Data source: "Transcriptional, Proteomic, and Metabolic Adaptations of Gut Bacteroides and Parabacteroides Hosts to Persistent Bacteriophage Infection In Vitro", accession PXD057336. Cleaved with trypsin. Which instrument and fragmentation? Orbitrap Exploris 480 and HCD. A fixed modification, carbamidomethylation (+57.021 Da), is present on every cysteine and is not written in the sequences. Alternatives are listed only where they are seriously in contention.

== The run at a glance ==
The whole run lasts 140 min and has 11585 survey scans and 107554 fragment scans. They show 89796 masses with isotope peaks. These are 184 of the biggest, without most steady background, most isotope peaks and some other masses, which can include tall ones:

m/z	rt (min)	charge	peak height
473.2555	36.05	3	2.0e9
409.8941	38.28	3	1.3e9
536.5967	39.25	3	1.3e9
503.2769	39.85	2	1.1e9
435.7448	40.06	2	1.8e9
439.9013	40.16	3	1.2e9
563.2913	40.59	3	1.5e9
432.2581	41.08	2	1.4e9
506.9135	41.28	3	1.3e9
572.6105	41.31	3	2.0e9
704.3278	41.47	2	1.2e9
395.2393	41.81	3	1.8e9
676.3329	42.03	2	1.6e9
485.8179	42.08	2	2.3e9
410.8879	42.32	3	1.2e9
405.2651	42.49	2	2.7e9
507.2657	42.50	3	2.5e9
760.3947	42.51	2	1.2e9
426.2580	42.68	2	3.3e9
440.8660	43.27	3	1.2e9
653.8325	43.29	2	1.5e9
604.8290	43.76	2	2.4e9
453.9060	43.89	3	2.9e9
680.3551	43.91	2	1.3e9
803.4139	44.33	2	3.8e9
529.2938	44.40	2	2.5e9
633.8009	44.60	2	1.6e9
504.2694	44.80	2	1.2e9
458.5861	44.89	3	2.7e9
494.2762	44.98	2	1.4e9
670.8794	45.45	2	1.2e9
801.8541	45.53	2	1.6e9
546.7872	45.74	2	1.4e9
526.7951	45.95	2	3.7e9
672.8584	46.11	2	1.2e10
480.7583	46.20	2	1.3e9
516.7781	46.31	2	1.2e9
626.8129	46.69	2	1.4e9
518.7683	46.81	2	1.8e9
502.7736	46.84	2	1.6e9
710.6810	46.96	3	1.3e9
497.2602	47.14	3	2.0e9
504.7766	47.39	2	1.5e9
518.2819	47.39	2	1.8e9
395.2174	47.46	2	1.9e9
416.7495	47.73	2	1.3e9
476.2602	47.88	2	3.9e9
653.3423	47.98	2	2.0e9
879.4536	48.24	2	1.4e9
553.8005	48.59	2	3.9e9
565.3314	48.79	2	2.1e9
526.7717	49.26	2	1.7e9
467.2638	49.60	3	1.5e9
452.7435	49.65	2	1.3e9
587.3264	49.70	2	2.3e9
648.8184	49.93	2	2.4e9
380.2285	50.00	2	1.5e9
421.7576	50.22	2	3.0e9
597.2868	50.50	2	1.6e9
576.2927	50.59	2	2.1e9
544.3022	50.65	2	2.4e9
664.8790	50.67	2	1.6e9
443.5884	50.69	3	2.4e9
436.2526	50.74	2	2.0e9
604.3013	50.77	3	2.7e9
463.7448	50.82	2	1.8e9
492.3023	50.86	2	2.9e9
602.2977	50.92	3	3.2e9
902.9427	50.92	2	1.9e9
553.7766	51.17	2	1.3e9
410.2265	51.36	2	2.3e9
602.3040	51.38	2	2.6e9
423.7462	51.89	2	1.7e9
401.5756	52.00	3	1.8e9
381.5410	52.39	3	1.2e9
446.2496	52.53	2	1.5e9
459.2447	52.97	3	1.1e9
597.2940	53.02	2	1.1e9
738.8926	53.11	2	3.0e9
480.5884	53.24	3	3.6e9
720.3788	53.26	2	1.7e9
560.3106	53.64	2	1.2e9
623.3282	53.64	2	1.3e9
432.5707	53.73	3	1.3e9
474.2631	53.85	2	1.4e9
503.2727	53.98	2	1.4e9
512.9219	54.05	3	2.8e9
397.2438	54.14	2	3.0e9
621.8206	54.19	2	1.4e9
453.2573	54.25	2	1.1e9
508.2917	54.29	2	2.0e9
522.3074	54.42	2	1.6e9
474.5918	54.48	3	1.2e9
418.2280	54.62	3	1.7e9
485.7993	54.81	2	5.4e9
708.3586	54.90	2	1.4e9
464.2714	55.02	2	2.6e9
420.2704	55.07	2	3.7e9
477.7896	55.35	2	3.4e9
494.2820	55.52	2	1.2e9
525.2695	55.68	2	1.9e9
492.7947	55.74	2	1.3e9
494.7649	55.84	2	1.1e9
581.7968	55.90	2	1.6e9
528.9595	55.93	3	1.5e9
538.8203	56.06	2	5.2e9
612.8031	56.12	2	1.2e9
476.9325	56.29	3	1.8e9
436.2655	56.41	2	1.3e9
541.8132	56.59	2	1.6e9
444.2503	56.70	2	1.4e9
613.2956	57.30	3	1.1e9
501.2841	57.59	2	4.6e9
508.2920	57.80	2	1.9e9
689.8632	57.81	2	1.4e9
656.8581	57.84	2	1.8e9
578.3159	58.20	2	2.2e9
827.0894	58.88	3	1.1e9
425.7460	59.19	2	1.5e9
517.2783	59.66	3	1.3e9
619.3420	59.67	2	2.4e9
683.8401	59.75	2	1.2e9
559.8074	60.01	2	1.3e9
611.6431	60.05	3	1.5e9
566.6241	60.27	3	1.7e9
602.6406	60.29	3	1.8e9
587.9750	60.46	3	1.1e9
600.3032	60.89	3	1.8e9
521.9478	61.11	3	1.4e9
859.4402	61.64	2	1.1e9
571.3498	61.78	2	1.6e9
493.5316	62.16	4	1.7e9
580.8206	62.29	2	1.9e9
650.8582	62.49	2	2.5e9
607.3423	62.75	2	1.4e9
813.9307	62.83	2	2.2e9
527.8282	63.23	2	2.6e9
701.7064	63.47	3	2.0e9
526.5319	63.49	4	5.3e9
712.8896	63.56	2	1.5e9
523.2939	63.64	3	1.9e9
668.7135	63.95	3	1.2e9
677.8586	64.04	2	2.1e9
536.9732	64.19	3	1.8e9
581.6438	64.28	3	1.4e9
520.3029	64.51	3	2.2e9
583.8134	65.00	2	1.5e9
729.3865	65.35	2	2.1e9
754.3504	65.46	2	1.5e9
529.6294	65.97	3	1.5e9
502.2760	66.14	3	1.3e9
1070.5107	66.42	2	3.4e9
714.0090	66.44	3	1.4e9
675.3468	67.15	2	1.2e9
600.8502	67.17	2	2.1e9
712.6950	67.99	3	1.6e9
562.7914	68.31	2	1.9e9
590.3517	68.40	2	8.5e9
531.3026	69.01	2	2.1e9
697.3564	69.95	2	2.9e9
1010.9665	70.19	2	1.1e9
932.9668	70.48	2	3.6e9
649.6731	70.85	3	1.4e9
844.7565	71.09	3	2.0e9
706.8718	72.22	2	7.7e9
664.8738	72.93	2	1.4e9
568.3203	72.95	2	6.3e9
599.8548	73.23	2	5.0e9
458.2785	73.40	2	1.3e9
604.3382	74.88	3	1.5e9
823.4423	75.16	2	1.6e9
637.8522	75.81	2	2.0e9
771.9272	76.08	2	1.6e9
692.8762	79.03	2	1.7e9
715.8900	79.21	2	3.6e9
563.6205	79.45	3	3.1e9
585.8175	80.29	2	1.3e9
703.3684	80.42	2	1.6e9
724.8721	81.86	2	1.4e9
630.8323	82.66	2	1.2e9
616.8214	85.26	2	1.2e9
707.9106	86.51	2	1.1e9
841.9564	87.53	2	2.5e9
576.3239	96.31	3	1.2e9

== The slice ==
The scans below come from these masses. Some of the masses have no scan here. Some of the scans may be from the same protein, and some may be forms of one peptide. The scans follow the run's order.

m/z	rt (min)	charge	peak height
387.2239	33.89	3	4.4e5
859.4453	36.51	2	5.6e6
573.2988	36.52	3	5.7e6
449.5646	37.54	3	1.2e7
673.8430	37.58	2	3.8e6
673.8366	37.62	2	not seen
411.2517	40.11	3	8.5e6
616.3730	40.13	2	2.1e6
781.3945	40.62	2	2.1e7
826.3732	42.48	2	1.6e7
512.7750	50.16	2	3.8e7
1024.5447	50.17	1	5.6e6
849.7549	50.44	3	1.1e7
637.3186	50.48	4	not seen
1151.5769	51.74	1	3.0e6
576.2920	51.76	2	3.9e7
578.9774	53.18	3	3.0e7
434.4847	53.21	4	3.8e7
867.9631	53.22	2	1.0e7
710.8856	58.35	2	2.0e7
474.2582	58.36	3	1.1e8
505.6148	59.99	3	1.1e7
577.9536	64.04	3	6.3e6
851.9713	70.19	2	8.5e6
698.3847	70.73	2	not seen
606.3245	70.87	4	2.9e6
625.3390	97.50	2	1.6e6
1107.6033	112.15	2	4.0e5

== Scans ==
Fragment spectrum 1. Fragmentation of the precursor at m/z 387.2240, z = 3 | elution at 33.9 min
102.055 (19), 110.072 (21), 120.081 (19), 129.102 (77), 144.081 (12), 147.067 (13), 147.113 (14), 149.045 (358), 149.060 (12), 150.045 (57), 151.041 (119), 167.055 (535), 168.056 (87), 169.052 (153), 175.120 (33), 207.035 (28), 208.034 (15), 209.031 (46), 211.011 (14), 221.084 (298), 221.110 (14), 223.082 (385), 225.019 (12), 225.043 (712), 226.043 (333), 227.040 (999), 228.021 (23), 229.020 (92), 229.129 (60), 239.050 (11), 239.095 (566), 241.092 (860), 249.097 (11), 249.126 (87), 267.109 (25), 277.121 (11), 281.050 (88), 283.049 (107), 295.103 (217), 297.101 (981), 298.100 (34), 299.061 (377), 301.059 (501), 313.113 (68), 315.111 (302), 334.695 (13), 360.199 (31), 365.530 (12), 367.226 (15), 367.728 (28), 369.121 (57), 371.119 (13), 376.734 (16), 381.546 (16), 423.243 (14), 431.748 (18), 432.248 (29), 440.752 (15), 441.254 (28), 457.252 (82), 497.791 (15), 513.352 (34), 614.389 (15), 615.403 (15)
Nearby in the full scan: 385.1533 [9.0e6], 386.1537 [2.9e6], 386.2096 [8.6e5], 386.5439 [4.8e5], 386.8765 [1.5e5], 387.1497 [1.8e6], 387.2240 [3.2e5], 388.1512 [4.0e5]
Candidate: KFKPTTPGQR [90%]
From: Large ribosomal subunit protein uL2 (rplB, A0A3E4L301, Bacteroides intestinalis)
Fragment assignments: y1 at 175.120; y3 at 360.199; y4 at 457.252; y4(2+) at 229.129; prec-NH3(3+) at 381.546; imm(F) at 120.081

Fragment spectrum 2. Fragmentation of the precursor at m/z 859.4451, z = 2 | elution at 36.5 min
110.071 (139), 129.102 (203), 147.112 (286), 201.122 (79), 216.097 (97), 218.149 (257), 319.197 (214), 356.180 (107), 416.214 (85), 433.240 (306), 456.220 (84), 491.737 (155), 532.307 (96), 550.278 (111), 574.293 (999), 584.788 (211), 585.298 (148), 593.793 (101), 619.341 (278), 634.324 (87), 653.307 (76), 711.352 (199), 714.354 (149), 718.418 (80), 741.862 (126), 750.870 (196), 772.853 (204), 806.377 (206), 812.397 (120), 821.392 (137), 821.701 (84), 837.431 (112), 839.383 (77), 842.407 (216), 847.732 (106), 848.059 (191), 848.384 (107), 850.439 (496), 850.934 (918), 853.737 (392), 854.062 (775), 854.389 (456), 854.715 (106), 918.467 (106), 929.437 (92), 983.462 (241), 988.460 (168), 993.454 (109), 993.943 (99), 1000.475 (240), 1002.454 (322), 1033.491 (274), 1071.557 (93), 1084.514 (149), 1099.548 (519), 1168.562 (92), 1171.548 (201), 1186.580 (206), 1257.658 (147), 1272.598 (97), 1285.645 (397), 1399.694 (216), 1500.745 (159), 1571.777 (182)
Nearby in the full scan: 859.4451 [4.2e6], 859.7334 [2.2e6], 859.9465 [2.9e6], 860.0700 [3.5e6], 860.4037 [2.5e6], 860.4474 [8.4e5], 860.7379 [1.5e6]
Candidate: RTANAAEQSAVSVNTAK [99%]
From: Outer membrane efflux protein BepC (bepC, A0A6N2X8G1, Bacteroides intestinalis)
Fragment assignments: y1 at 147.112; y2 at 218.149; y3 at 319.197; y4 at 433.240; y5 at 532.307; y6 at 619.341; y7 at 718.418; b7 at 714.354; b8 at 842.407; b9 at 929.437; b10 at 1000.475; b11 at 1099.548; b11(2+) at 550.278; b12 at 1186.580; b12(2+) at 593.793; b13 at 1285.645; b14 at 1399.694; b15 at 1500.745; b15(2+) at 750.870; b16 at 1571.777; y1-H2O at 129.102; y2-NH3 at 201.122; y4-NH3 at 416.214; y13-H2O at 1257.658; b9-H2O(2+) at 456.220; b10-NH3 at 983.462; b10-H2O(2+) at 491.737; b12-H2O at 1168.562; b12-H2O(2+) at 584.788; b13-H2O(2+) at 634.324; b15-H2O(2+) at 741.862; a11 at 1071.557; prec-H2O(2+) at 850.439; prec-NH3(2+) at 850.934; internal-QS at 216.097

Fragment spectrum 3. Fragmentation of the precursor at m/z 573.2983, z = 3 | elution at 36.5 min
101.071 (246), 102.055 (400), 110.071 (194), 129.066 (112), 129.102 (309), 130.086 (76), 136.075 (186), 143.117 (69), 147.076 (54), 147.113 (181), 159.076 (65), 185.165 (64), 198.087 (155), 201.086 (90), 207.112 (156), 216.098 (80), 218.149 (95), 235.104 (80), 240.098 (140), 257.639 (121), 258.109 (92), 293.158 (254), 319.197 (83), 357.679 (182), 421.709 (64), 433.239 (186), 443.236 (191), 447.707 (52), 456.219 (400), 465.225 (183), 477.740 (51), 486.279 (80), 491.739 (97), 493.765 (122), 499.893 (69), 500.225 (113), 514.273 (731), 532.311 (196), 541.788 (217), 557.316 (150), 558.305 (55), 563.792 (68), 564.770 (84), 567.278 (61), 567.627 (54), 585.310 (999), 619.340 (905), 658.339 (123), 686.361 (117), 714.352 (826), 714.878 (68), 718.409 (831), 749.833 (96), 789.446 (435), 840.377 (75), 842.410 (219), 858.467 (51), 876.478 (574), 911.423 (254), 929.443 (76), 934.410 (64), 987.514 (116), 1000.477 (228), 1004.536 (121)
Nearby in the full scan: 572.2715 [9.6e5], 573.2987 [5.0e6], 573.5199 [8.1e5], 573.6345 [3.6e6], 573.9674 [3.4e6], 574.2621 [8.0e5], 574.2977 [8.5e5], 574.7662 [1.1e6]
Same neutral mass as scan 2, at another charge and at about the same time. Recurring here: scan 2's b10, y1, y2, y3, y4, y5, y6 and y7.
Candidate: RTANAAEQSAVSVNTAK [99%]
From: Outer membrane efflux protein BepC (bepC, A0A6N2X8G1, Bacteroides intestinalis)
Fragment assignments: y1 at 147.113; y2 at 218.149; y3 at 319.197; y4 at 433.239; y5 at 532.311; y6 at 619.340; y7 at 718.409; y8 at 789.446; y9 at 876.478; y10 at 1004.536; b4 at 443.236; b5 at 514.273; b5(2+) at 257.639; b6 at 585.310; b6(2+) at 293.158; b7 at 714.352; b7(2+) at 357.679; b8 at 842.410; b8(2+) at 421.709; b9 at 929.443; b9(2+) at 465.225; b10 at 1000.477; y1-H2O at 129.102; y1-NH3 at 130.086; y9-H2O at 858.467; y10-NH3 at 987.514; y10-H2O(2+) at 493.765; b9-H2O at 911.423; b9-H2O(2+) at 456.219; b10-H2O(2+) at 491.739; a5 at 486.279; a6 at 557.316; a7 at 686.361; prec-NH3(3+) at 567.627; internal-SA at 159.076; internal-QS-H2O at 198.087; internal-AE at 201.086; internal-QS at 216.098; internal-EQ-H2O at 240.098; internal-EQ at 258.109; imm(Q) at 101.071; imm(E) at 102.055

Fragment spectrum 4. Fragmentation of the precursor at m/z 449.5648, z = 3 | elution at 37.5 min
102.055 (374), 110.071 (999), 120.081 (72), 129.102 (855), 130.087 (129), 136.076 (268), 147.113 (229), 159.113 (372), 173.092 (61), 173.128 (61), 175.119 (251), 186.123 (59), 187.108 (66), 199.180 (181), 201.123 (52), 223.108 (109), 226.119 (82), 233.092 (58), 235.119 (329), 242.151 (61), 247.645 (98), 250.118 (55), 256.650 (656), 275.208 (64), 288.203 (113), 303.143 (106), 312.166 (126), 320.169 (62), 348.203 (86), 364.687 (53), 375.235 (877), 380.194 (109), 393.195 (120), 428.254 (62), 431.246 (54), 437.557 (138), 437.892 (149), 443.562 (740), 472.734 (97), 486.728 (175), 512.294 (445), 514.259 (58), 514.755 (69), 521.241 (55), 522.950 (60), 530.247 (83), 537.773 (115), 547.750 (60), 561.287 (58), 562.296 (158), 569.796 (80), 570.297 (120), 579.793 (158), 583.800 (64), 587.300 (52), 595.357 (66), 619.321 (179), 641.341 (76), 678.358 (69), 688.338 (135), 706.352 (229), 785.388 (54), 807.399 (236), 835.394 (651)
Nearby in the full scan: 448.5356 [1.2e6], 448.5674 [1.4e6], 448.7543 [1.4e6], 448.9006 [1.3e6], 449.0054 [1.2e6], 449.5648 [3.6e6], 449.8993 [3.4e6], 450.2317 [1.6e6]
Candidate: YRLEGSEHSIR [99%]
From: Outer membrane efflux protein BepC (bepC, A0A6N2X8G1, Bacteroides intestinalis)
Fragment assignments: y1 at 175.119; y2 at 288.203; y3 at 375.235; y4 at 512.294; y4(2+) at 256.650; y5 at 641.341; y6(2+) at 364.687; y7 at 785.388; y7(2+) at 393.195; y9(2+) at 514.259; b2 at 320.169; b4 at 562.296; b5 at 619.321; b6 at 706.352; b7 at 835.394; b8(2+) at 486.728; b9(2+) at 530.247; y4-H2O(2+) at 247.645; y5-H2O(2+) at 312.166; y10-NH3(2+) at 583.800; b2-NH3 at 303.143; b6-H2O at 688.338; b9-H2O(2+) at 521.241; a6 at 678.358; a7 at 807.399; prec-H2O(3+) at 443.562; internal-SI-CO at 173.128; internal-SI at 201.123; imm(E) at 102.055; imm(H) at 110.071; imm(Y) at 136.076

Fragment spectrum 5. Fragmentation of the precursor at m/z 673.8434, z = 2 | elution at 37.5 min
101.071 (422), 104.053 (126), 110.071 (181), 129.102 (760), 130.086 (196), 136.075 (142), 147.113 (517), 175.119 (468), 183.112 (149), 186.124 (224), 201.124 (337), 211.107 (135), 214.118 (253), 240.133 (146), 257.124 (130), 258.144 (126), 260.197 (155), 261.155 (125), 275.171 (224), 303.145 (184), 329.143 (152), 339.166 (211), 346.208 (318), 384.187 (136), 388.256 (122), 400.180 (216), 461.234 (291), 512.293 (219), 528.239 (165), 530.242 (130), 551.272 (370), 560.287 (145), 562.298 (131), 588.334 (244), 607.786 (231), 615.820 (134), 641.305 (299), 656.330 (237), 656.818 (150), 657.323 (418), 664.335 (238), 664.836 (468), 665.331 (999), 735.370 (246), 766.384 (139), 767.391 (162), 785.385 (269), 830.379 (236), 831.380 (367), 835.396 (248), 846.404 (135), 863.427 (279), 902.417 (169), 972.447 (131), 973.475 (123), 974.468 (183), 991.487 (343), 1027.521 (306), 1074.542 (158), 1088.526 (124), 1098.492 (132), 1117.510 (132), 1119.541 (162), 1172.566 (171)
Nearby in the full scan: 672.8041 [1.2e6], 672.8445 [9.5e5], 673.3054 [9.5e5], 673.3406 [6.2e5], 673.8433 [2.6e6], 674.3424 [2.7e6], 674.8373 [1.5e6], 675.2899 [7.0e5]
The same neutral mass as scan 4, in a different charge state and at about the same time. Recurring here: that scan's b4, b7, b9(2+), y1, y4 and y7.
Candidate: YRLEGSEHSIR [99%]
From: Outer membrane efflux protein BepC (bepC, A0A6N2X8G1, Bacteroides intestinalis)
Fragment assignments: y1 at 175.119; y4 at 512.293; y7 at 785.385; y9 at 1027.521; b4 at 562.298; b7 at 835.396; b8 at 972.447; b9(2+) at 530.242; b10 at 1172.566; y7-H2O at 767.391; y7-H2O(2+) at 384.187; b2-NH3 at 303.145; prec-H2O(2+) at 664.836; prec-NH3(2+) at 665.331; imm(H) at 110.071; imm(Y) at 136.075

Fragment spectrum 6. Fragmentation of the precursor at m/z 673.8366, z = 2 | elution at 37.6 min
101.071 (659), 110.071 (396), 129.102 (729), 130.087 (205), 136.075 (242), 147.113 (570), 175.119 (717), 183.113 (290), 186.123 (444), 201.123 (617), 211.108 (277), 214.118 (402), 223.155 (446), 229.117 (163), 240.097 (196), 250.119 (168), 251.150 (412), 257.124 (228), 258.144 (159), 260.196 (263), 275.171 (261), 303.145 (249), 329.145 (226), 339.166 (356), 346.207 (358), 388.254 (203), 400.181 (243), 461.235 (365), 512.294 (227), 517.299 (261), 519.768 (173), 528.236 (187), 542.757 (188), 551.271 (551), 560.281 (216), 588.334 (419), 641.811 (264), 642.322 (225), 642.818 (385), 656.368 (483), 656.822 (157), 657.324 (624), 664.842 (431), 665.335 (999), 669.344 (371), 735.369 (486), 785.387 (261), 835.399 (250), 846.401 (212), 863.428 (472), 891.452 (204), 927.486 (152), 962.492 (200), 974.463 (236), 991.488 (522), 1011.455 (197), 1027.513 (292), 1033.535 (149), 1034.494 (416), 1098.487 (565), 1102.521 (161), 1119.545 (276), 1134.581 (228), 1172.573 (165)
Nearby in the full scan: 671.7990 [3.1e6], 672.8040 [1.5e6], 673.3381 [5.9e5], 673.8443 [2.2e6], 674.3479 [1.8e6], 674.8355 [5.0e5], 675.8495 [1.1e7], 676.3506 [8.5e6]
The same precursor as scan 5 and at about the same time. Shared peaks include that scan's b7, b10, y1, y4, y7 and y9.
Candidate: YRLEGSEHSIR [90%]
From: Outer membrane efflux protein BepC (bepC, A0A6N2X8G1, Bacteroides intestinalis)
Fragment assignments: y1 at 175.119; y4 at 512.294; y7 at 785.387; y9 at 1027.513; b7 at 835.399; b10 at 1172.573; b2-NH3 at 303.145; prec-H2O(2+) at 664.842; prec-NH3(2+) at 665.335; imm(H) at 110.071; imm(Y) at 136.075

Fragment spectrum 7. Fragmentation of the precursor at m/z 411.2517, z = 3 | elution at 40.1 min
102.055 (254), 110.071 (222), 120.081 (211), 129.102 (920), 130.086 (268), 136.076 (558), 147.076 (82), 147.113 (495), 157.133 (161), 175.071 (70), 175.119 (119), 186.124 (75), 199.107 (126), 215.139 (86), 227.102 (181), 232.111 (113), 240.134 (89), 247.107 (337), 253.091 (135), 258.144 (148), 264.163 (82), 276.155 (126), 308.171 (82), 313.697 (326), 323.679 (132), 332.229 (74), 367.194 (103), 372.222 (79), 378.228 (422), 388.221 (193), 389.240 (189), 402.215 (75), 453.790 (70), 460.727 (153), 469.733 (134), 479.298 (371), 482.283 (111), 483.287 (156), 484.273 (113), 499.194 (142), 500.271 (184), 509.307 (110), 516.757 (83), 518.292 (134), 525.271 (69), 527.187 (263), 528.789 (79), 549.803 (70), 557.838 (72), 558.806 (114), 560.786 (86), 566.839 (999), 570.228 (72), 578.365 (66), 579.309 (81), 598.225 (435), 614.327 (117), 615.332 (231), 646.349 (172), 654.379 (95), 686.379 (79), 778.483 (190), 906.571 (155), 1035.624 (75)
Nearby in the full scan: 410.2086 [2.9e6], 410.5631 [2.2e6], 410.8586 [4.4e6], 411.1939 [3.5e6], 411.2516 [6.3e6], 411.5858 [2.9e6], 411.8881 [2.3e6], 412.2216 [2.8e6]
Candidate: VPEKSLVFGKK [99%]
From: Large ribosomal subunit protein uL2 (rplB, A0A3E4L301, Bacteroides intestinalis)
Fragment assignments: y1 at 147.113; y3 at 332.229; y4 at 479.298; y5 at 578.365; y7 at 778.483; y8 at 906.571; y8(2+) at 453.790; y9 at 1035.624; y10(2+) at 566.839; y10(3+) at 378.228; b6 at 654.379; y1-H2O at 129.102; y1-NH3 at 130.086; y9-H2O(2+) at 509.307; y10-H2O(2+) at 557.838; imm(E) at 102.055; imm(F) at 120.081

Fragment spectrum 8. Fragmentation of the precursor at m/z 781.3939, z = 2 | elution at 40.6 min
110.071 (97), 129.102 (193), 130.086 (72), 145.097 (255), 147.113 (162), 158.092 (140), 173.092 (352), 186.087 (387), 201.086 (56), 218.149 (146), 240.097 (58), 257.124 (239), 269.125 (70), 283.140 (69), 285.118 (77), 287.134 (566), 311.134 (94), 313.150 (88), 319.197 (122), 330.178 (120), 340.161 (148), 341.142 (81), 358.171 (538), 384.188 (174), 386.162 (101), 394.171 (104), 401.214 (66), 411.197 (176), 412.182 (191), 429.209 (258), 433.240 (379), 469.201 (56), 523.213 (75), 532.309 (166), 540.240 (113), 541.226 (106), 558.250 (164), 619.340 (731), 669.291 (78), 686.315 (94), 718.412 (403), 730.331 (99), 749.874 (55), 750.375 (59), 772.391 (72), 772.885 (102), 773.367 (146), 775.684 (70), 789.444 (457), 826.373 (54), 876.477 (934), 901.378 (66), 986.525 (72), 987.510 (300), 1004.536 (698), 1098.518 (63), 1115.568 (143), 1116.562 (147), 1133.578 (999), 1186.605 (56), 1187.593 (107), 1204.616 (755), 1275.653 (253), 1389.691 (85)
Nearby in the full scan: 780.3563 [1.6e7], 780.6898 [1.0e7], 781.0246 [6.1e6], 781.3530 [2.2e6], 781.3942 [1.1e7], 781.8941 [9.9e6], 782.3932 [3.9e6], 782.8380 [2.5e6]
Compared with scan 3, the neutral mass is about 156.10 Da lighter. The peaks in common include scan 3's y3, y4, y5, y6, y7, y8, y9 and y10. Shifted by that mass: scan 3's b4 to 287.134 (b3 here), b5 to 358.171 (b4 here), b6 to 429.209 (b5 here), b7 to 558.250 (b6 here), b8 to 686.315 (b7 here).
Candidate: TANAAEQSAVSVNTAK [99%]
From: Outer membrane efflux protein BepC (bepC, A0A6N2X8G1, Bacteroides intestinalis)
Fragment assignments: y1 at 147.113; y2 at 218.149; y3 at 319.197; y4 at 433.240; y5 at 532.309; y6 at 619.340; y7 at 718.412; y8 at 789.444; y9 at 876.477; y10 at 1004.536; y11 at 1133.578; y12 at 1204.616; y13 at 1275.653; y14 at 1389.691; b2 at 173.092; b3 at 287.134; b4 at 358.171; b5 at 429.209; b6 at 558.250; b7 at 686.315; y1-H2O at 129.102; y1-NH3 at 130.086; y10-H2O at 986.525; y10-NH3 at 987.510; y11-H2O at 1115.568; y11-NH3 at 1116.562; y12-H2O at 1186.605; y12-NH3 at 1187.593; b3-H2O at 269.125; b4-H2O at 340.161; b4-NH3 at 341.142; b5-H2O at 411.197; b5-NH3 at 412.182; b6-H2O at 540.240; b6-NH3 at 541.226; b9-H2O at 826.373; a2 at 145.097; a4 at 330.178; a5 at 401.214; prec-H2O(2+) at 772.391; prec-NH3(2+) at 772.885; internal-AN-CO at 158.092; internal-AN at 186.087; internal-AE at 201.086; internal-ANA at 257.124

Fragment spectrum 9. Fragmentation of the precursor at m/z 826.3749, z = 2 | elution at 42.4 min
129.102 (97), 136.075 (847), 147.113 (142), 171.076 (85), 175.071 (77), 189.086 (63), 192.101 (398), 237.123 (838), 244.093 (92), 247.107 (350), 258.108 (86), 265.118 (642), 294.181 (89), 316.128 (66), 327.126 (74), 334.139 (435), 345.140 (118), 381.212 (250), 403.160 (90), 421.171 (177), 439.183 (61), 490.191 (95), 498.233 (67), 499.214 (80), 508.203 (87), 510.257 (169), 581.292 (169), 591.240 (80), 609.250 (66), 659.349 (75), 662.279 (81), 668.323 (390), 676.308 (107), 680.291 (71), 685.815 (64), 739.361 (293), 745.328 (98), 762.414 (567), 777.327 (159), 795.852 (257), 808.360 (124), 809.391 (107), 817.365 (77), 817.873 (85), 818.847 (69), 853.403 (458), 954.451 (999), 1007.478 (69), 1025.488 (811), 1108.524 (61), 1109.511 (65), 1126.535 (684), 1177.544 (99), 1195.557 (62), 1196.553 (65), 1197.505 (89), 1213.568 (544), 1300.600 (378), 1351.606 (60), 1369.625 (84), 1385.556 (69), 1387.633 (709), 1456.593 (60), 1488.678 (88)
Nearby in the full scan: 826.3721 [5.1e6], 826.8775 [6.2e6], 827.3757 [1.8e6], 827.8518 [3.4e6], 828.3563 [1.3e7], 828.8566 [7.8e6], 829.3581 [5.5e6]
Candidate: YTSSSTATNASAESFK [99%]
From: Outer membrane efflux protein BepC (bepC, A0A6N2X8G1, Bacteroides intestinalis)
Fragment assignments: y1 at 147.113; y2 at 294.181; y3 at 381.212; y4 at 510.257; y5 at 581.292; y6 at 668.323; y7 at 739.361; y8 at 853.403; y9 at 954.451; y10 at 1025.488; y11 at 1126.535; y12 at 1213.568; y13 at 1300.600; y14 at 1387.633; y15 at 1488.678; b2 at 265.118; b4 at 439.183; y1-H2O at 129.102; y10-H2O at 1007.478; y11-H2O at 1108.524; y11-NH3 at 1109.511; y12-H2O at 1195.557; y14-H2O at 1369.625; b2-H2O at 247.107; b3-H2O at 334.139; b4-H2O at 421.171; b5-H2O at 508.203; b6-H2O at 609.250; b7-H2O at 680.291; a2 at 237.123; prec-H2O(2+) at 817.365; internal-TS-H2O at 171.076; internal-SS at 175.071; internal-TS at 189.086; imm(Y) at 136.075; prec-H2O(2+)+i at 817.873; y12-H2O+i at 1196.553

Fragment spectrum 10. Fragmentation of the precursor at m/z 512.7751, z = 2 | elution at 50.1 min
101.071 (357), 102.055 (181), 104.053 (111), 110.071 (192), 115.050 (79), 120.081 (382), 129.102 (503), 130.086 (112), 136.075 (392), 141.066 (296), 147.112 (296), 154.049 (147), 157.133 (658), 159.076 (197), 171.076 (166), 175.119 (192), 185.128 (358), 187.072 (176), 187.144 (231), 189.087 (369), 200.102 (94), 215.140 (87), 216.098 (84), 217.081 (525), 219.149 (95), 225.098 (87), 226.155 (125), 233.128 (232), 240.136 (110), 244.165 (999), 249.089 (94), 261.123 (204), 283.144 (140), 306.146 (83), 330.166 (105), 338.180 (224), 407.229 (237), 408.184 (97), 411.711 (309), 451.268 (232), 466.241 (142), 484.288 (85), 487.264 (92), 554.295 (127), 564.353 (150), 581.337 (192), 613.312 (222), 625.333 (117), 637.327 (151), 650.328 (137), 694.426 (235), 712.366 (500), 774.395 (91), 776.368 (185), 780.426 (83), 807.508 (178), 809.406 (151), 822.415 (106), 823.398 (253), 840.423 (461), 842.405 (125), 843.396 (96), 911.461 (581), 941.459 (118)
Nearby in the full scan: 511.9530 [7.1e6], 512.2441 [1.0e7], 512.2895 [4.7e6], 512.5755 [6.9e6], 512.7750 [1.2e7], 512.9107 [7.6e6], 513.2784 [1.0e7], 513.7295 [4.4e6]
Candidate: IAQSAFYPK [99%]
From: Outer membrane efflux protein BepC (bepC, A0A6N2X8G1, Bacteroides intestinalis)
Fragment assignments: y1 at 147.112; y2 at 244.165; y3 at 407.229; y4 at 554.295; y5 at 625.333; y6 at 712.366; y7 at 840.423; y8 at 911.461; b2 at 185.128; y1-H2O at 129.102; y1-NH3 at 130.086; y2-H2O at 226.155; y7-H2O at 822.415; y7-NH3 at 823.398; y7-H2O(2+) at 411.711; a2 at 157.133; internal-SA-H2O at 141.066; internal-SA at 159.076; internal-AQ at 200.102; internal-QS at 216.098; internal-YP-CO at 233.128; internal-YP at 261.123; internal-SAF at 306.146; imm(Q) at 101.071; imm(F) at 120.081; imm(Y) at 136.075

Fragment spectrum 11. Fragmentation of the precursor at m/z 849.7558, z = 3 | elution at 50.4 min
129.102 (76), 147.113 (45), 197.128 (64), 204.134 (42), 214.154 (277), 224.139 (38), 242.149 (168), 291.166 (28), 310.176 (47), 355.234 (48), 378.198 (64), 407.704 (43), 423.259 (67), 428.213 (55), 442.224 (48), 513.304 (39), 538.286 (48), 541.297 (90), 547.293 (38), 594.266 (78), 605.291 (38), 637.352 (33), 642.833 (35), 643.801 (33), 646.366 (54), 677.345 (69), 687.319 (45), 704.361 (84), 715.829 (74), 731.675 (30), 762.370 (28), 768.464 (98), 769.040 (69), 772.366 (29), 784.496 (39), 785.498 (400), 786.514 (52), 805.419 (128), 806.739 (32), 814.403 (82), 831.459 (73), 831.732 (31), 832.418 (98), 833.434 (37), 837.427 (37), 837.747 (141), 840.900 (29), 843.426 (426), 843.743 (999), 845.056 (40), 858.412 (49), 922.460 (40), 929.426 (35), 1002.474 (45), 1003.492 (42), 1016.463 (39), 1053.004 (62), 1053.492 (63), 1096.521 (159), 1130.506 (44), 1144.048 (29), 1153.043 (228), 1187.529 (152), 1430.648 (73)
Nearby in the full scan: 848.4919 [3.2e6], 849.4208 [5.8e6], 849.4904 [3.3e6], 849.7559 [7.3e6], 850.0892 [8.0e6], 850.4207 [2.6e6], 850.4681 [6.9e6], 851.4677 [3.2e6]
Candidate: QILSTCKATIGSVGNSDHGLESSGK isolated at M+1 [99%]
From: Large ribosomal subunit protein uL2 (rplB, A0A3E4L301, Bacteroides intestinalis)
Fragment assignments: y1 at 147.113; y2 at 204.134; y3 at 291.166; y4 at 378.198; y7 at 677.345; y8 at 814.403; y8(2+) at 407.704; y9 at 929.426; y10 at 1016.463; y11 at 1130.506; y12 at 1187.529; y12(2+) at 594.266; y13(2+) at 643.801; y14(2+) at 687.319; y15 at 1430.648; y15(2+) at 715.829; y16(2+) at 772.366; y18(2+) at 858.412; y19(2+) at 922.460; y20(2+) at 1002.474; y21(2+) at 1053.004; y22(2+) at 1096.521; y23(3+) at 769.040; y24(3+) at 806.739; b2 at 242.149; b3 at 355.234; y1-H2O at 129.102; y23-H2O(2+) at 1144.048; b2-H2O at 224.139; a2 at 214.154; prec-NH3(3+) at 843.743

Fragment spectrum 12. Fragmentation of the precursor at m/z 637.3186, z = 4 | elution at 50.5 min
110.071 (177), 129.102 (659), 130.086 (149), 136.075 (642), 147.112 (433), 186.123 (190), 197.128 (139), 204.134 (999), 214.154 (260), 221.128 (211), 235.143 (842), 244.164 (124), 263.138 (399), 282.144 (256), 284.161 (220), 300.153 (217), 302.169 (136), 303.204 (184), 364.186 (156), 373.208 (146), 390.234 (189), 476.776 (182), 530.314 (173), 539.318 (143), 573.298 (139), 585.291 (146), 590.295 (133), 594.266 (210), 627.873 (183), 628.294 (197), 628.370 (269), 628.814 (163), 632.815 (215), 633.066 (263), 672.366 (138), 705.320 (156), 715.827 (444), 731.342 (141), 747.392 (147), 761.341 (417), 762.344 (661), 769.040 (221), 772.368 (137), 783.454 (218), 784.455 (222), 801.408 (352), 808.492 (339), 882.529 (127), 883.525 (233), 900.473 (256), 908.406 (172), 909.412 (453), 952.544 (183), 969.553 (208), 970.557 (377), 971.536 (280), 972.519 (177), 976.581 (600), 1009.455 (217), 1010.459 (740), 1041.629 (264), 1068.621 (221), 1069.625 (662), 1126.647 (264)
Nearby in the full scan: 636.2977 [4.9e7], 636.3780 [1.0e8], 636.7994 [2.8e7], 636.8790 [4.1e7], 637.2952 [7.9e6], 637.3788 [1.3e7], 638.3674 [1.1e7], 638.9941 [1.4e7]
Candidate: QILSTCKATIGSVGNSDHGLESSGK [90%]
From: Large ribosomal subunit protein uL2 (rplB, A0A3E4L301, Bacteroides intestinalis)
Fragment assignments: y1 at 147.112; y2 at 204.134; y12(2+) at 594.266; y15(2+) at 715.827; y16(2+) at 772.368; y22(3+) at 731.342; y23(3+) at 769.040; y1-H2O at 129.102; y1-NH3 at 130.086; y2-H2O at 186.123; a2 at 214.154; prec-H2O(4+) at 632.815; prec-NH3(4+) at 633.066; internal-GLE-H2O at 282.144; internal-GLE at 300.153; imm(H) at 110.071
Another precursor seems to contribute: TSLAVEVTNNPK, charge 2, m/z 636.84; its peaks: y2 at 244.164; b3 at 302.169; b4 at 373.208; y5 at 573.298; y6 at 672.366; y7 at 801.408; y8 at 900.473

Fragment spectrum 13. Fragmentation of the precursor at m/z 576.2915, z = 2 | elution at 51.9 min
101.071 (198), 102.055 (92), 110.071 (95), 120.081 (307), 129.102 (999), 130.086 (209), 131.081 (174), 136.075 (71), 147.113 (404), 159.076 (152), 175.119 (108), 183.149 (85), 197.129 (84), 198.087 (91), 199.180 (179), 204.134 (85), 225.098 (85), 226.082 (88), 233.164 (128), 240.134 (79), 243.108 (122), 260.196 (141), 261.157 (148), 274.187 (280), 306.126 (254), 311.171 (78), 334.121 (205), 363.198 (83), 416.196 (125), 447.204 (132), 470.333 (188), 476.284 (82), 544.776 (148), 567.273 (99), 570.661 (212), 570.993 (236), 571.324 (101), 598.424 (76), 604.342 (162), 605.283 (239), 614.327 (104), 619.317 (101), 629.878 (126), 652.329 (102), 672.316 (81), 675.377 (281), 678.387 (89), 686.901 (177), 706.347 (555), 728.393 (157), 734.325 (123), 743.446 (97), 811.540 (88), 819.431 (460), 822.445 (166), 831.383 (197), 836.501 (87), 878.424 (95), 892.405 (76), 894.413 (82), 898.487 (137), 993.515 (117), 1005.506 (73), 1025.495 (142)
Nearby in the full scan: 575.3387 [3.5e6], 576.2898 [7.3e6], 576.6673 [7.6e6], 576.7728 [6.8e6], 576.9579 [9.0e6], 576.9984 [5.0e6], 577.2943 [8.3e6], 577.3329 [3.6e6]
Candidate: SAGNFAQLTSR [99%]
From: Large ribosomal subunit protein uL2 (rplB, A0A3E4L301, Bacteroides intestinalis)
Fragment assignments: y1 at 175.119; y3 at 363.198; y4 at 476.284; y5 at 604.342; y6 at 675.377; y7 at 822.445; y9 at 993.515; b2 at 159.076; b3-H2O at 198.087; a2 at 131.081; imm(Q) at 101.071; imm(F) at 120.081

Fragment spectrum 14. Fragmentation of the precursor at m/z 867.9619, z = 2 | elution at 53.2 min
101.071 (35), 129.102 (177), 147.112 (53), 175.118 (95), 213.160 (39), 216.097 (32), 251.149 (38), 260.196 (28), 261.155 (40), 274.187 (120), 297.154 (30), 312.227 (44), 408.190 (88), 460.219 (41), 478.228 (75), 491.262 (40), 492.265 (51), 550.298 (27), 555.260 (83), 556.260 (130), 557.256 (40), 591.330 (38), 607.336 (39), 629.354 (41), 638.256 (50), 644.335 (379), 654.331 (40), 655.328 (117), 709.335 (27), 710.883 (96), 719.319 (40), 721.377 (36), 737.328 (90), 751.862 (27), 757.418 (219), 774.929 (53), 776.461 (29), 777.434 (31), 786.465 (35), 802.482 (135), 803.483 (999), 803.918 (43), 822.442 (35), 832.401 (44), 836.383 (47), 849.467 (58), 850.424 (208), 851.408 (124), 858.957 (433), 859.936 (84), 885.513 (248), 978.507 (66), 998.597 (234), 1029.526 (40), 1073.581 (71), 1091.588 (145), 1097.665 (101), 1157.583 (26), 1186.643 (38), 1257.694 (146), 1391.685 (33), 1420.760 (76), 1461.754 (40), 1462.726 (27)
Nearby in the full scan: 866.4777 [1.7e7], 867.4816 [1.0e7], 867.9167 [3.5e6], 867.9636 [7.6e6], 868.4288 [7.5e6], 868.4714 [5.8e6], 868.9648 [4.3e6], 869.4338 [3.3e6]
Candidate: EGKYCVIKLPSGEVR [99%]
From: Large ribosomal subunit protein uL2 (rplB, A0A3E4L301, Bacteroides intestinalis)
Fragment assignments: y1 at 175.118; y2 at 274.187; y6 at 644.335; y7 at 757.418; y8 at 885.513; y9 at 998.597; y10 at 1097.665; y11 at 1257.694; y11(2+) at 629.354; y12 at 1420.760; y12(2+) at 710.883; y13(2+) at 774.929; b4 at 478.228; b5 at 638.256; b6 at 737.328; b8 at 978.507; b9 at 1091.588; b3-H2O at 297.154; b4-H2O at 460.219; b6-H2O at 719.319; b7-H2O at 832.401; b9-H2O at 1073.581; a6 at 709.335; prec-H2O(2+) at 858.957; internal-VI at 213.160

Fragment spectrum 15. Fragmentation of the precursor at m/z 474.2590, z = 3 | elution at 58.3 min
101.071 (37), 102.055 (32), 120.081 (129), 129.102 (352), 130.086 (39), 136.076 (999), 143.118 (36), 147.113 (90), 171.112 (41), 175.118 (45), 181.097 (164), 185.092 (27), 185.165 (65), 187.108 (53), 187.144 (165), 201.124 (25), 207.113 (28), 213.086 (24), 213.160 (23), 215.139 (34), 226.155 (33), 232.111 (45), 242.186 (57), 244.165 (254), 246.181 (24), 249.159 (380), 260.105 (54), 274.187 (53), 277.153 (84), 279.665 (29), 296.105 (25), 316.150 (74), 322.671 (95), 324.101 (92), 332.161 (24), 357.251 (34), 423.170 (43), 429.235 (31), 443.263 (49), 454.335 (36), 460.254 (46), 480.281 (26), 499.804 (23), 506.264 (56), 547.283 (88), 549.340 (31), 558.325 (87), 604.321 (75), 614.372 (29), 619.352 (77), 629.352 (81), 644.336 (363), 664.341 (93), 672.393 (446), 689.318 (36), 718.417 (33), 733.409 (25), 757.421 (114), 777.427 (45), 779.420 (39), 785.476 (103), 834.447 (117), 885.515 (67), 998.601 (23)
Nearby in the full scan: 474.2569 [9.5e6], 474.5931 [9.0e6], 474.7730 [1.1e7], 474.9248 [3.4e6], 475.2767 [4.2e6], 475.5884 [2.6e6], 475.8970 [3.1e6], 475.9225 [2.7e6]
Against scan 14, this peptide measures about 314.15 Da lighter. Shared peaks include that scan's y1, y2, y6, y7, y8, y9 and y11(2+). Moved by the same mass: scan 14's b5 to 324.101 (b2 here), b6 to 423.170 (b3 here), b9 to 777.427 (b6 here).
Candidate: YCVIKLPSGEVR [99%]
From: Large ribosomal subunit protein uL2 (rplB, A0A3E4L301, Bacteroides intestinalis)
Fragment assignments: y1 at 175.118; y2 at 274.187; y4 at 460.254; y5 at 547.283; y6 at 644.336; y6(2+) at 322.671; y7 at 757.421; y8 at 885.515; y8(2+) at 443.263; y9 at 998.601; y9(2+) at 499.804; y10(2+) at 549.340; y11(2+) at 629.352; b2 at 324.101; b3 at 423.170; b6 at 777.427; b7-NH3(2+) at 429.235; a2 at 296.105; internal-VIKL at 454.335; imm(E) at 102.055; imm(Y) at 136.076

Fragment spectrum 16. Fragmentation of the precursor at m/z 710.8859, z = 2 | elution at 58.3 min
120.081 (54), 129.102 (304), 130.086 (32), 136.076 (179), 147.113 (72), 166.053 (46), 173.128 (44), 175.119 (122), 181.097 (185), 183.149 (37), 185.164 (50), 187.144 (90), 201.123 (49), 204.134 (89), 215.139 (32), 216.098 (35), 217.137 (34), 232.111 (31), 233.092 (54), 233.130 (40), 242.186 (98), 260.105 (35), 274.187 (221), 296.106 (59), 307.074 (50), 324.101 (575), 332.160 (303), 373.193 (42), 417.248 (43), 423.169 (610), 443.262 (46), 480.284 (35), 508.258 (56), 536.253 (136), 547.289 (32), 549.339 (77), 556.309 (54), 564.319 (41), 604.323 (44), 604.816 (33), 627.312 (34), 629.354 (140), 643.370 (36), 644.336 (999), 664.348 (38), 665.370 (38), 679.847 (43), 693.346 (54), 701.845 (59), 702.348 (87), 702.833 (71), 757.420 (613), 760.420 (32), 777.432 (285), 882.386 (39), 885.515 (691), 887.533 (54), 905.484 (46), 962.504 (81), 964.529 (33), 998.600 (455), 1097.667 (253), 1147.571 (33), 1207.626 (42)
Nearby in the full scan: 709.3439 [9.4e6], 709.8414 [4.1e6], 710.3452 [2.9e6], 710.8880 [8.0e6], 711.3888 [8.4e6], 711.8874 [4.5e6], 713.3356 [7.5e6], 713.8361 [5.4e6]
The same neutral mass as scan 15, at another charge and at about the same time. Shared peaks include scan 15's y5, y6, y7, y8, y8(2+), y9, y10(2+) and y11(2+).
Candidate: YCVIKLPSGEVR [99%]
From: Large ribosomal subunit protein uL2 (rplB, A0A3E4L301, Bacteroides intestinalis)
Fragment assignments: y1 at 175.119; y2 at 274.187; y5 at 547.289; y6 at 644.336; y7 at 757.420; y8 at 885.515; y8(2+) at 443.262; y9 at 998.600; y10 at 1097.667; y10(2+) at 549.339; y11(2+) at 629.354; b2 at 324.101; b3 at 423.169; b4 at 536.253; b5 at 664.348; b6 at 777.432; b10 at 1147.571; y6-NH3 at 627.312; a2 at 296.106; a4 at 508.258; internal-CV-CO at 232.111; internal-IK at 242.186; internal-CV at 260.105; internal-CVI at 373.193; imm(Y) at 136.076

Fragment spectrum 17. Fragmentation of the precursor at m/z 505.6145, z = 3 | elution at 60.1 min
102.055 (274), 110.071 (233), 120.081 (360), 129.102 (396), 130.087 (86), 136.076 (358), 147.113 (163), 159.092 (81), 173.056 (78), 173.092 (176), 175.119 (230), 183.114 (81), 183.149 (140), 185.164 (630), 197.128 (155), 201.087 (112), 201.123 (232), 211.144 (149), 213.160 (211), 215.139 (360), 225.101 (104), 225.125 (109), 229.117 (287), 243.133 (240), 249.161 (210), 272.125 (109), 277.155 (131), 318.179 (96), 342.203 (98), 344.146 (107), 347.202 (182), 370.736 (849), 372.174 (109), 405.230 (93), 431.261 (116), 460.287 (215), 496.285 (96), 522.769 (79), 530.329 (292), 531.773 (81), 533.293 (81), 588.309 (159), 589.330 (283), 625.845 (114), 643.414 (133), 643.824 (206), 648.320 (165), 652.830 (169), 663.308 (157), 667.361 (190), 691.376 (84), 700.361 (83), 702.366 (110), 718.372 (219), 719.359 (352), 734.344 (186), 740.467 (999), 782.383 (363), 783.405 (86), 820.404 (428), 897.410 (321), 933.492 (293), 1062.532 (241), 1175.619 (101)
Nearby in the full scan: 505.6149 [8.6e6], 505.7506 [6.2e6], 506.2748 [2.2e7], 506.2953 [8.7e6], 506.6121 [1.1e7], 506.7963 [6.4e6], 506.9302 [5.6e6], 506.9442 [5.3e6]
Candidate: HKIIGTFEEITAR [90%]
From: Large ribosomal subunit protein uL2 (rplB, A0A3E4L301, Bacteroides intestinalis)
Fragment assignments: y1 at 175.119; y3 at 347.202; y4 at 460.287; y5 at 589.330; y6 at 718.372; y6-H2O at 700.361; imm(E) at 102.055; imm(H) at 110.071; imm(F) at 120.081
Another precursor seems to contribute: LDDYVVMR, charge 2, m/z 505.75; its peaks: b2 at 229.117; b3 at 344.146; y3 at 405.230; y5 at 667.361; y6 at 782.383; y7 at 897.410

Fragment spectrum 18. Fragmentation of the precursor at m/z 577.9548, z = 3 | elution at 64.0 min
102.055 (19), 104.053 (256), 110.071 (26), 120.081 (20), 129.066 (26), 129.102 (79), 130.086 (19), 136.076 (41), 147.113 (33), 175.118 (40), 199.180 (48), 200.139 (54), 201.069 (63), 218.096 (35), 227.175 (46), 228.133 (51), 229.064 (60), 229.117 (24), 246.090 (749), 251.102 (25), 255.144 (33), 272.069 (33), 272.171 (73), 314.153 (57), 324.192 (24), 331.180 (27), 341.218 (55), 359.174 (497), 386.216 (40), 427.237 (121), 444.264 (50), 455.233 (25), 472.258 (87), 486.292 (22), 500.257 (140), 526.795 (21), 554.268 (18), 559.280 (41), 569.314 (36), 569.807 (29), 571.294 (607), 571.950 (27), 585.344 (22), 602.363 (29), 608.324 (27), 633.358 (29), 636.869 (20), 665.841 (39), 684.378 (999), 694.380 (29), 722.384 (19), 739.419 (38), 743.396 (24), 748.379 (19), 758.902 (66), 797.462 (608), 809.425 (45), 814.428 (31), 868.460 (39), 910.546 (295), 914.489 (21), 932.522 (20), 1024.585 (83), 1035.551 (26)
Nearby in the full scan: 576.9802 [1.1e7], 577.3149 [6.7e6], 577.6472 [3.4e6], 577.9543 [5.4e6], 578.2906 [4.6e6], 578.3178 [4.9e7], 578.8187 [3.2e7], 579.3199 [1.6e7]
Candidate: QCIDYAIEHNITVR [85%] or anything else [15%]
Fragment assignments: y1 at 175.118; y5 at 602.363; y6 at 739.419; y7 at 868.460; y9(2+) at 526.795; y10(2+) at 608.324; y11(2+) at 665.841; y12(2+) at 722.384; y5-NH3 at 585.344; y9-NH3 at 1035.551; b2-NH3 at 272.069; prec-H2O(3+) at 571.950; imm(E) at 102.055; imm(H) at 110.071; imm(Y) at 136.076

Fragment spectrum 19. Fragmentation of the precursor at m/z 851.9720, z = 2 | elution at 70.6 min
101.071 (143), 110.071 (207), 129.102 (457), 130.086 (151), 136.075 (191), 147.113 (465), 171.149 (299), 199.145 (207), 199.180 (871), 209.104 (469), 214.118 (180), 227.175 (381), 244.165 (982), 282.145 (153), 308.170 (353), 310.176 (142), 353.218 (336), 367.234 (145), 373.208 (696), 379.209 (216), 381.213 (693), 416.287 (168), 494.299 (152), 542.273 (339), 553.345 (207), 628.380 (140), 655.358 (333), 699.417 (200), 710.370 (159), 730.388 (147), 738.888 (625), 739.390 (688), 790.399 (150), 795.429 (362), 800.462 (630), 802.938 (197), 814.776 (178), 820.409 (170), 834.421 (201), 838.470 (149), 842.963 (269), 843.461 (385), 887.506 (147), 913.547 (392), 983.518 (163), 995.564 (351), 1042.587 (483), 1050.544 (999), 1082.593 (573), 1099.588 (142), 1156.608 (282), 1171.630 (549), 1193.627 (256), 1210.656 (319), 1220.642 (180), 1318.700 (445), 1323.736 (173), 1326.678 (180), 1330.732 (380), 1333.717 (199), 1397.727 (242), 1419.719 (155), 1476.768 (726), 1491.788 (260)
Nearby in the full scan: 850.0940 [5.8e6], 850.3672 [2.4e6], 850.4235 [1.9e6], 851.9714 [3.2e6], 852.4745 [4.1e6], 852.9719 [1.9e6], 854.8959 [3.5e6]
Candidate: IIGTFEEITARVPEK [99%]
From: Large ribosomal subunit protein uL2 (rplB, A0A3E4L301, Bacteroides intestinalis)
Fragment assignments: y1 at 147.113; y3 at 373.208; y5 at 628.380; y6 at 699.417; y7 at 800.462; y8 at 913.547; y9 at 1042.587; y10 at 1171.630; y11 at 1318.700; y12(2+) at 710.370; y13 at 1476.768; y13(2+) at 738.888; y14(2+) at 795.429; b2 at 227.175; b7 at 790.399; b12 at 1330.732; y1-H2O at 129.102; y1-NH3 at 130.086; b4-H2O at 367.234; a2 at 199.180; prec-H2O(2+) at 842.963; prec-NH3(2+) at 843.461; y13(2+)+i at 739.390

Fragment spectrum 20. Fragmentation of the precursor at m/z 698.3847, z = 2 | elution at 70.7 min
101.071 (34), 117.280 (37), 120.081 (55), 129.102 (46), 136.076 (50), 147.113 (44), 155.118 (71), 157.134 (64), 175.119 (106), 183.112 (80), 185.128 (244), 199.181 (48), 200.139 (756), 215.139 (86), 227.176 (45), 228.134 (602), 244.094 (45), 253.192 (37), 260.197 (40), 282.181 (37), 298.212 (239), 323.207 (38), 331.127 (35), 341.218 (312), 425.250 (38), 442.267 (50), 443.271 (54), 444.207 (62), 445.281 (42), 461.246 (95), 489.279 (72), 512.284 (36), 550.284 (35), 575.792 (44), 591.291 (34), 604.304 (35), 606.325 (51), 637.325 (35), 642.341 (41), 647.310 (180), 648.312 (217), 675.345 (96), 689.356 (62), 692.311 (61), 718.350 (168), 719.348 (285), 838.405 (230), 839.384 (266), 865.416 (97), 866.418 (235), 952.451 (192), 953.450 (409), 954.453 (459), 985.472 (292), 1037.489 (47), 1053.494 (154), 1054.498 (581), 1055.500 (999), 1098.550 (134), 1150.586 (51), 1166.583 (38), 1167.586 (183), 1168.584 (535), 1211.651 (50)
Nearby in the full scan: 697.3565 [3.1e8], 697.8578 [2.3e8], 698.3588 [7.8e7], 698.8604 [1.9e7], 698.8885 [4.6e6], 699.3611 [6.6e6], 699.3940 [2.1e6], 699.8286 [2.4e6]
Candidate: IALLFYADGEKR [99%]
From: Large ribosomal subunit protein uL2 (rplB, A0A3E4L301, Bacteroides intestinalis)
Fragment assignments: y1 at 175.119; y4 at 489.279; y5 at 604.304; y6 at 675.345; y7 at 838.405; y8 at 985.472; y9 at 1098.550; y10 at 1211.651; y10(2+) at 606.325; b2 at 185.128; b3 at 298.212; a2 at 157.134; imm(F) at 120.081; imm(Y) at 136.076
Another precursor seems to contribute: NLLTSFAGESQAR, charge 2, m/z 697.36; its peaks: b2 at 228.134; b3 at 341.218; b4 at 442.267; y4 at 461.246; y6 at 647.310; y7 at 718.350; y8 at 865.416; y9 at 952.451; y10 at 1053.494; y11 at 1166.583

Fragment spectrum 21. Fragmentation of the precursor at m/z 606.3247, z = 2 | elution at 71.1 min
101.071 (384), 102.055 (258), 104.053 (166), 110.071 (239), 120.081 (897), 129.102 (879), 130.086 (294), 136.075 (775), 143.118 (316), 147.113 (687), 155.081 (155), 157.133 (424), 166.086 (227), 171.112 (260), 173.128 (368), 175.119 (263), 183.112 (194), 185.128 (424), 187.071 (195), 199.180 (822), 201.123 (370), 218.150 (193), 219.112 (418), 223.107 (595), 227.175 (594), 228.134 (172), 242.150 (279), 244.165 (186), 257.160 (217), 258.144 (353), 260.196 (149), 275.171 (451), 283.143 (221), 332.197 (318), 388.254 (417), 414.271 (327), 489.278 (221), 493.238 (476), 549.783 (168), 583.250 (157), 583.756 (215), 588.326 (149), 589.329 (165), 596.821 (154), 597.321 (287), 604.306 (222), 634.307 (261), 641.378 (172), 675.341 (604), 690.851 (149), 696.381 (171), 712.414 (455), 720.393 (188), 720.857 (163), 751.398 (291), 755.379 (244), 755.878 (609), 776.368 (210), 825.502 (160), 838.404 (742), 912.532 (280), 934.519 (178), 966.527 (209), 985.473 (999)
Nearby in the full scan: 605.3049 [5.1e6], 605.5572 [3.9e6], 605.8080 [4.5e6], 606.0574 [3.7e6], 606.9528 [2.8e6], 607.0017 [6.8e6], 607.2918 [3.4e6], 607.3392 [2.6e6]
Compared with scan 20, this peptide measures about 184.12 Da lighter. The peaks in common include that scan's y1, y4, y5, y6, y7 and y8.
Candidate: LLFYADGEKR [99%]
From: Large ribosomal subunit protein uL2 (rplB, A0A3E4L301, Bacteroides intestinalis)
Fragment assignments: y1 at 175.119; y4 at 489.278; y5 at 604.306; y6 at 675.341; y7 at 838.404; y8 at 985.473; y8(2+) at 493.238; y9(2+) at 549.783; b2 at 227.175; a2 at 199.180; prec-H2O(2+) at 597.321; imm(E) at 102.055; imm(F) at 120.081; imm(Y) at 136.075

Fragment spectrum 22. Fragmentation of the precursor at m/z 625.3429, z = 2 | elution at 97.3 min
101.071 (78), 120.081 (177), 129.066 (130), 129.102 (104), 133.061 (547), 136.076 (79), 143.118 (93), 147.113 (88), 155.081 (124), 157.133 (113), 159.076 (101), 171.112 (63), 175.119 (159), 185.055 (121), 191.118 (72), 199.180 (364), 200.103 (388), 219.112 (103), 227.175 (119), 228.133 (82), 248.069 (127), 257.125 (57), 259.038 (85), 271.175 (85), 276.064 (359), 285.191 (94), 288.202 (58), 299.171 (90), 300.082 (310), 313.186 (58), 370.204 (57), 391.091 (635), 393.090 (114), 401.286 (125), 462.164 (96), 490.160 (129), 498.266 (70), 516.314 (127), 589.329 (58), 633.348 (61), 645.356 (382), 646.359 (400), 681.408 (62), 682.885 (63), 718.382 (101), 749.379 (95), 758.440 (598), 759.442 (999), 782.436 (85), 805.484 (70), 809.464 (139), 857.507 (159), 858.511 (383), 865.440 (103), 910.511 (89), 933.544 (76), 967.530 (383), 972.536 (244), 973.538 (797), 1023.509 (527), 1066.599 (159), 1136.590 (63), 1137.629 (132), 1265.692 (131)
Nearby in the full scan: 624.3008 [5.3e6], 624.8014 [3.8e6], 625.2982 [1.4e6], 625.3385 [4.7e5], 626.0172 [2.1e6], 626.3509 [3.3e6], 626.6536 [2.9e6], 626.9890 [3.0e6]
Against scan 19, the neutral mass is about 453.26 Da lighter. The peaks in common include scan 19's b2. Shifted by that mass: scan 19's y5 to 175.119 (y1 here), y9 to 589.329 (y5 here), y11 to 865.440 (y7 here), y13 to 1023.509 (y9 here).
Candidate: IIGTFEEITAR [90%]
From: Large ribosomal subunit protein uL2 (rplB, A0A3E4L301, Bacteroides intestinalis)
Fragment assignments: y1 at 175.119; y5 at 589.329; y7 at 865.440; y9 at 1023.509; y10 at 1136.590; b2 at 227.175; a2 at 199.180; imm(F) at 120.081
Another precursor seems to contribute: GAAIGAAVGAAVGTGAGVAIGHK, charge 3, m/z 626.02; its peaks: b2 at 129.066; y1 at 147.113; b3 at 200.103; b4 at 313.186; y7 at 681.408; y9 at 809.464; y10 at 910.511; y11 at 967.530; y12 at 1066.599; y13 at 1137.629; y15 at 1265.692

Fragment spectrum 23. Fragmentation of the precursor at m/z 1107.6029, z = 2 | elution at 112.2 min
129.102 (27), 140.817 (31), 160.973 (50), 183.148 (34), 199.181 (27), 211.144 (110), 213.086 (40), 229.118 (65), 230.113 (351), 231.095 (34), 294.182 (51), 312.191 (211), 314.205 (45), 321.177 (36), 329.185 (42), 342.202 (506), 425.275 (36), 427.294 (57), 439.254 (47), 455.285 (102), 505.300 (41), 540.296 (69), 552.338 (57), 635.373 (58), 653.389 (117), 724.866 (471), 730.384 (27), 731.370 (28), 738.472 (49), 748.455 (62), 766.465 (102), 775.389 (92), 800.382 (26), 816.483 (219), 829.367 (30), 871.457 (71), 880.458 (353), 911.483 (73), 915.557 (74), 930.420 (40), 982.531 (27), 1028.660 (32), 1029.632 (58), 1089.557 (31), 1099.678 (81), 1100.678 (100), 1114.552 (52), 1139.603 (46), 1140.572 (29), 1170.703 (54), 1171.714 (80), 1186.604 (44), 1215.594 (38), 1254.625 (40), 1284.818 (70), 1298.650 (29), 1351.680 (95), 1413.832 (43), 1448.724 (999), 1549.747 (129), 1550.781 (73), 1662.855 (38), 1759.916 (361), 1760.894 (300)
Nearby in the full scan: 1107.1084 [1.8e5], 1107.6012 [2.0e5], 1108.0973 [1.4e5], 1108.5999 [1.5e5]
Candidate: LDLLPLTPPDEVYQTALTSK [99%]
From: Outer membrane efflux protein BepC (bepC, A0A6N2X8G1, Bacteroides intestinalis)
Fragment assignments: y8 at 911.483; y10 at 1139.603; y11 at 1254.625; y12 at 1351.680; y13 at 1448.724; y13(2+) at 724.866; y14(2+) at 775.389; y15 at 1662.855; y16 at 1759.916; y16(2+) at 880.458; b2 at 229.118; b3 at 342.202; b4 at 455.285; b5 at 552.338; b7 at 766.465; y1-H2O at 129.102; y16-H2O(2+) at 871.457; b7-H2O at 748.455; a3 at 314.205; a4 at 427.294; a7 at 738.472; internal-LP-CO at 183.148; internal-LP at 211.144; internal-PD at 213.086; internal-QT at 230.113; internal-PLT-H2O at 294.182; internal-PLT at 312.191; internal-LPLT at 425.275; internal-DLLP at 439.254

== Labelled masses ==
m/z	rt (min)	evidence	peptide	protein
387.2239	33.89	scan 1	KFKPTTPGQR	rplB
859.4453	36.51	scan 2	RTANAAEQSAVSVNTAK	bepC
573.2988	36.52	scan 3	RTANAAEQSAVSVNTAK	bepC
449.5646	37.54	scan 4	YRLEGSEHSIR	bepC
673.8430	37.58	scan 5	YRLEGSEHSIR	bepC
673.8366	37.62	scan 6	YRLEGSEHSIR	bepC
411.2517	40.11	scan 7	VPEKSLVFGKK	rplB
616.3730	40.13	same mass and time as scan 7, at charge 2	VPEKSLVFGKK	rplB
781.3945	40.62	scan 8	TANAAEQSAVSVNTAK	bepC
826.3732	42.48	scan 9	YTSSSTATNASAESFK	bepC
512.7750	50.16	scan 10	IAQSAFYPK	bepC
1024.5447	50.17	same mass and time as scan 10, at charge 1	IAQSAFYPK	bepC
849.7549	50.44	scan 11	QILSTCKATIGSVGNSDHGLESSGK isolated at M+1	rplB
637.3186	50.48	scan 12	QILSTCKATIGSVGNSDHGLESSGK	rplB
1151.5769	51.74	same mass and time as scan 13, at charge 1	SAGNFAQLTSR	rplB
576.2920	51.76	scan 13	SAGNFAQLTSR	rplB
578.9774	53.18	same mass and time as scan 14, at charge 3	EGKYCVIKLPSGEVR	rplB
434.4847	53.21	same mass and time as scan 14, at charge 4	EGKYCVIKLPSGEVR	rplB
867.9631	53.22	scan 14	EGKYCVIKLPSGEVR	rplB
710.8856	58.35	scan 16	YCVIKLPSGEVR	rplB
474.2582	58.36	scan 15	YCVIKLPSGEVR	rplB
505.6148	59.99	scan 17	HKIIGTFEEITAR	rplB
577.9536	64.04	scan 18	QCIDYAIEHNITVR	-
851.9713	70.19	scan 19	IIGTFEEITARVPEK	rplB
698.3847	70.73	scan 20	IALLFYADGEKR	rplB
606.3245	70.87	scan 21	LLFYADGEKR	rplB
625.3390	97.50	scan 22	IIGTFEEITAR	rplB
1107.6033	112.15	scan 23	LDLLPLTPPDEVYQTALTSK	bepC

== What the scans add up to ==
- Scans 1, 7, 11, 12, 13, 14, 15, 16, 17, 19, 20, 21 and 22: 11 peptides of Large ribosomal subunit protein uL2 (rplB, A0A3E4L301, Bacteroides intestinalis). These scans cover residues 5-38, 91-102 and 157-207 of its 274 residues.
- Scans 2, 3, 4, 5, 6, 8, 9, 10 and 23: 6 peptides of Outer membrane efflux protein BepC (bepC, A0A6N2X8G1, Bacteroides intestinalis). These scans cover residues 41-57, 240-259, 267-286 and 374-389 of its 442 residues.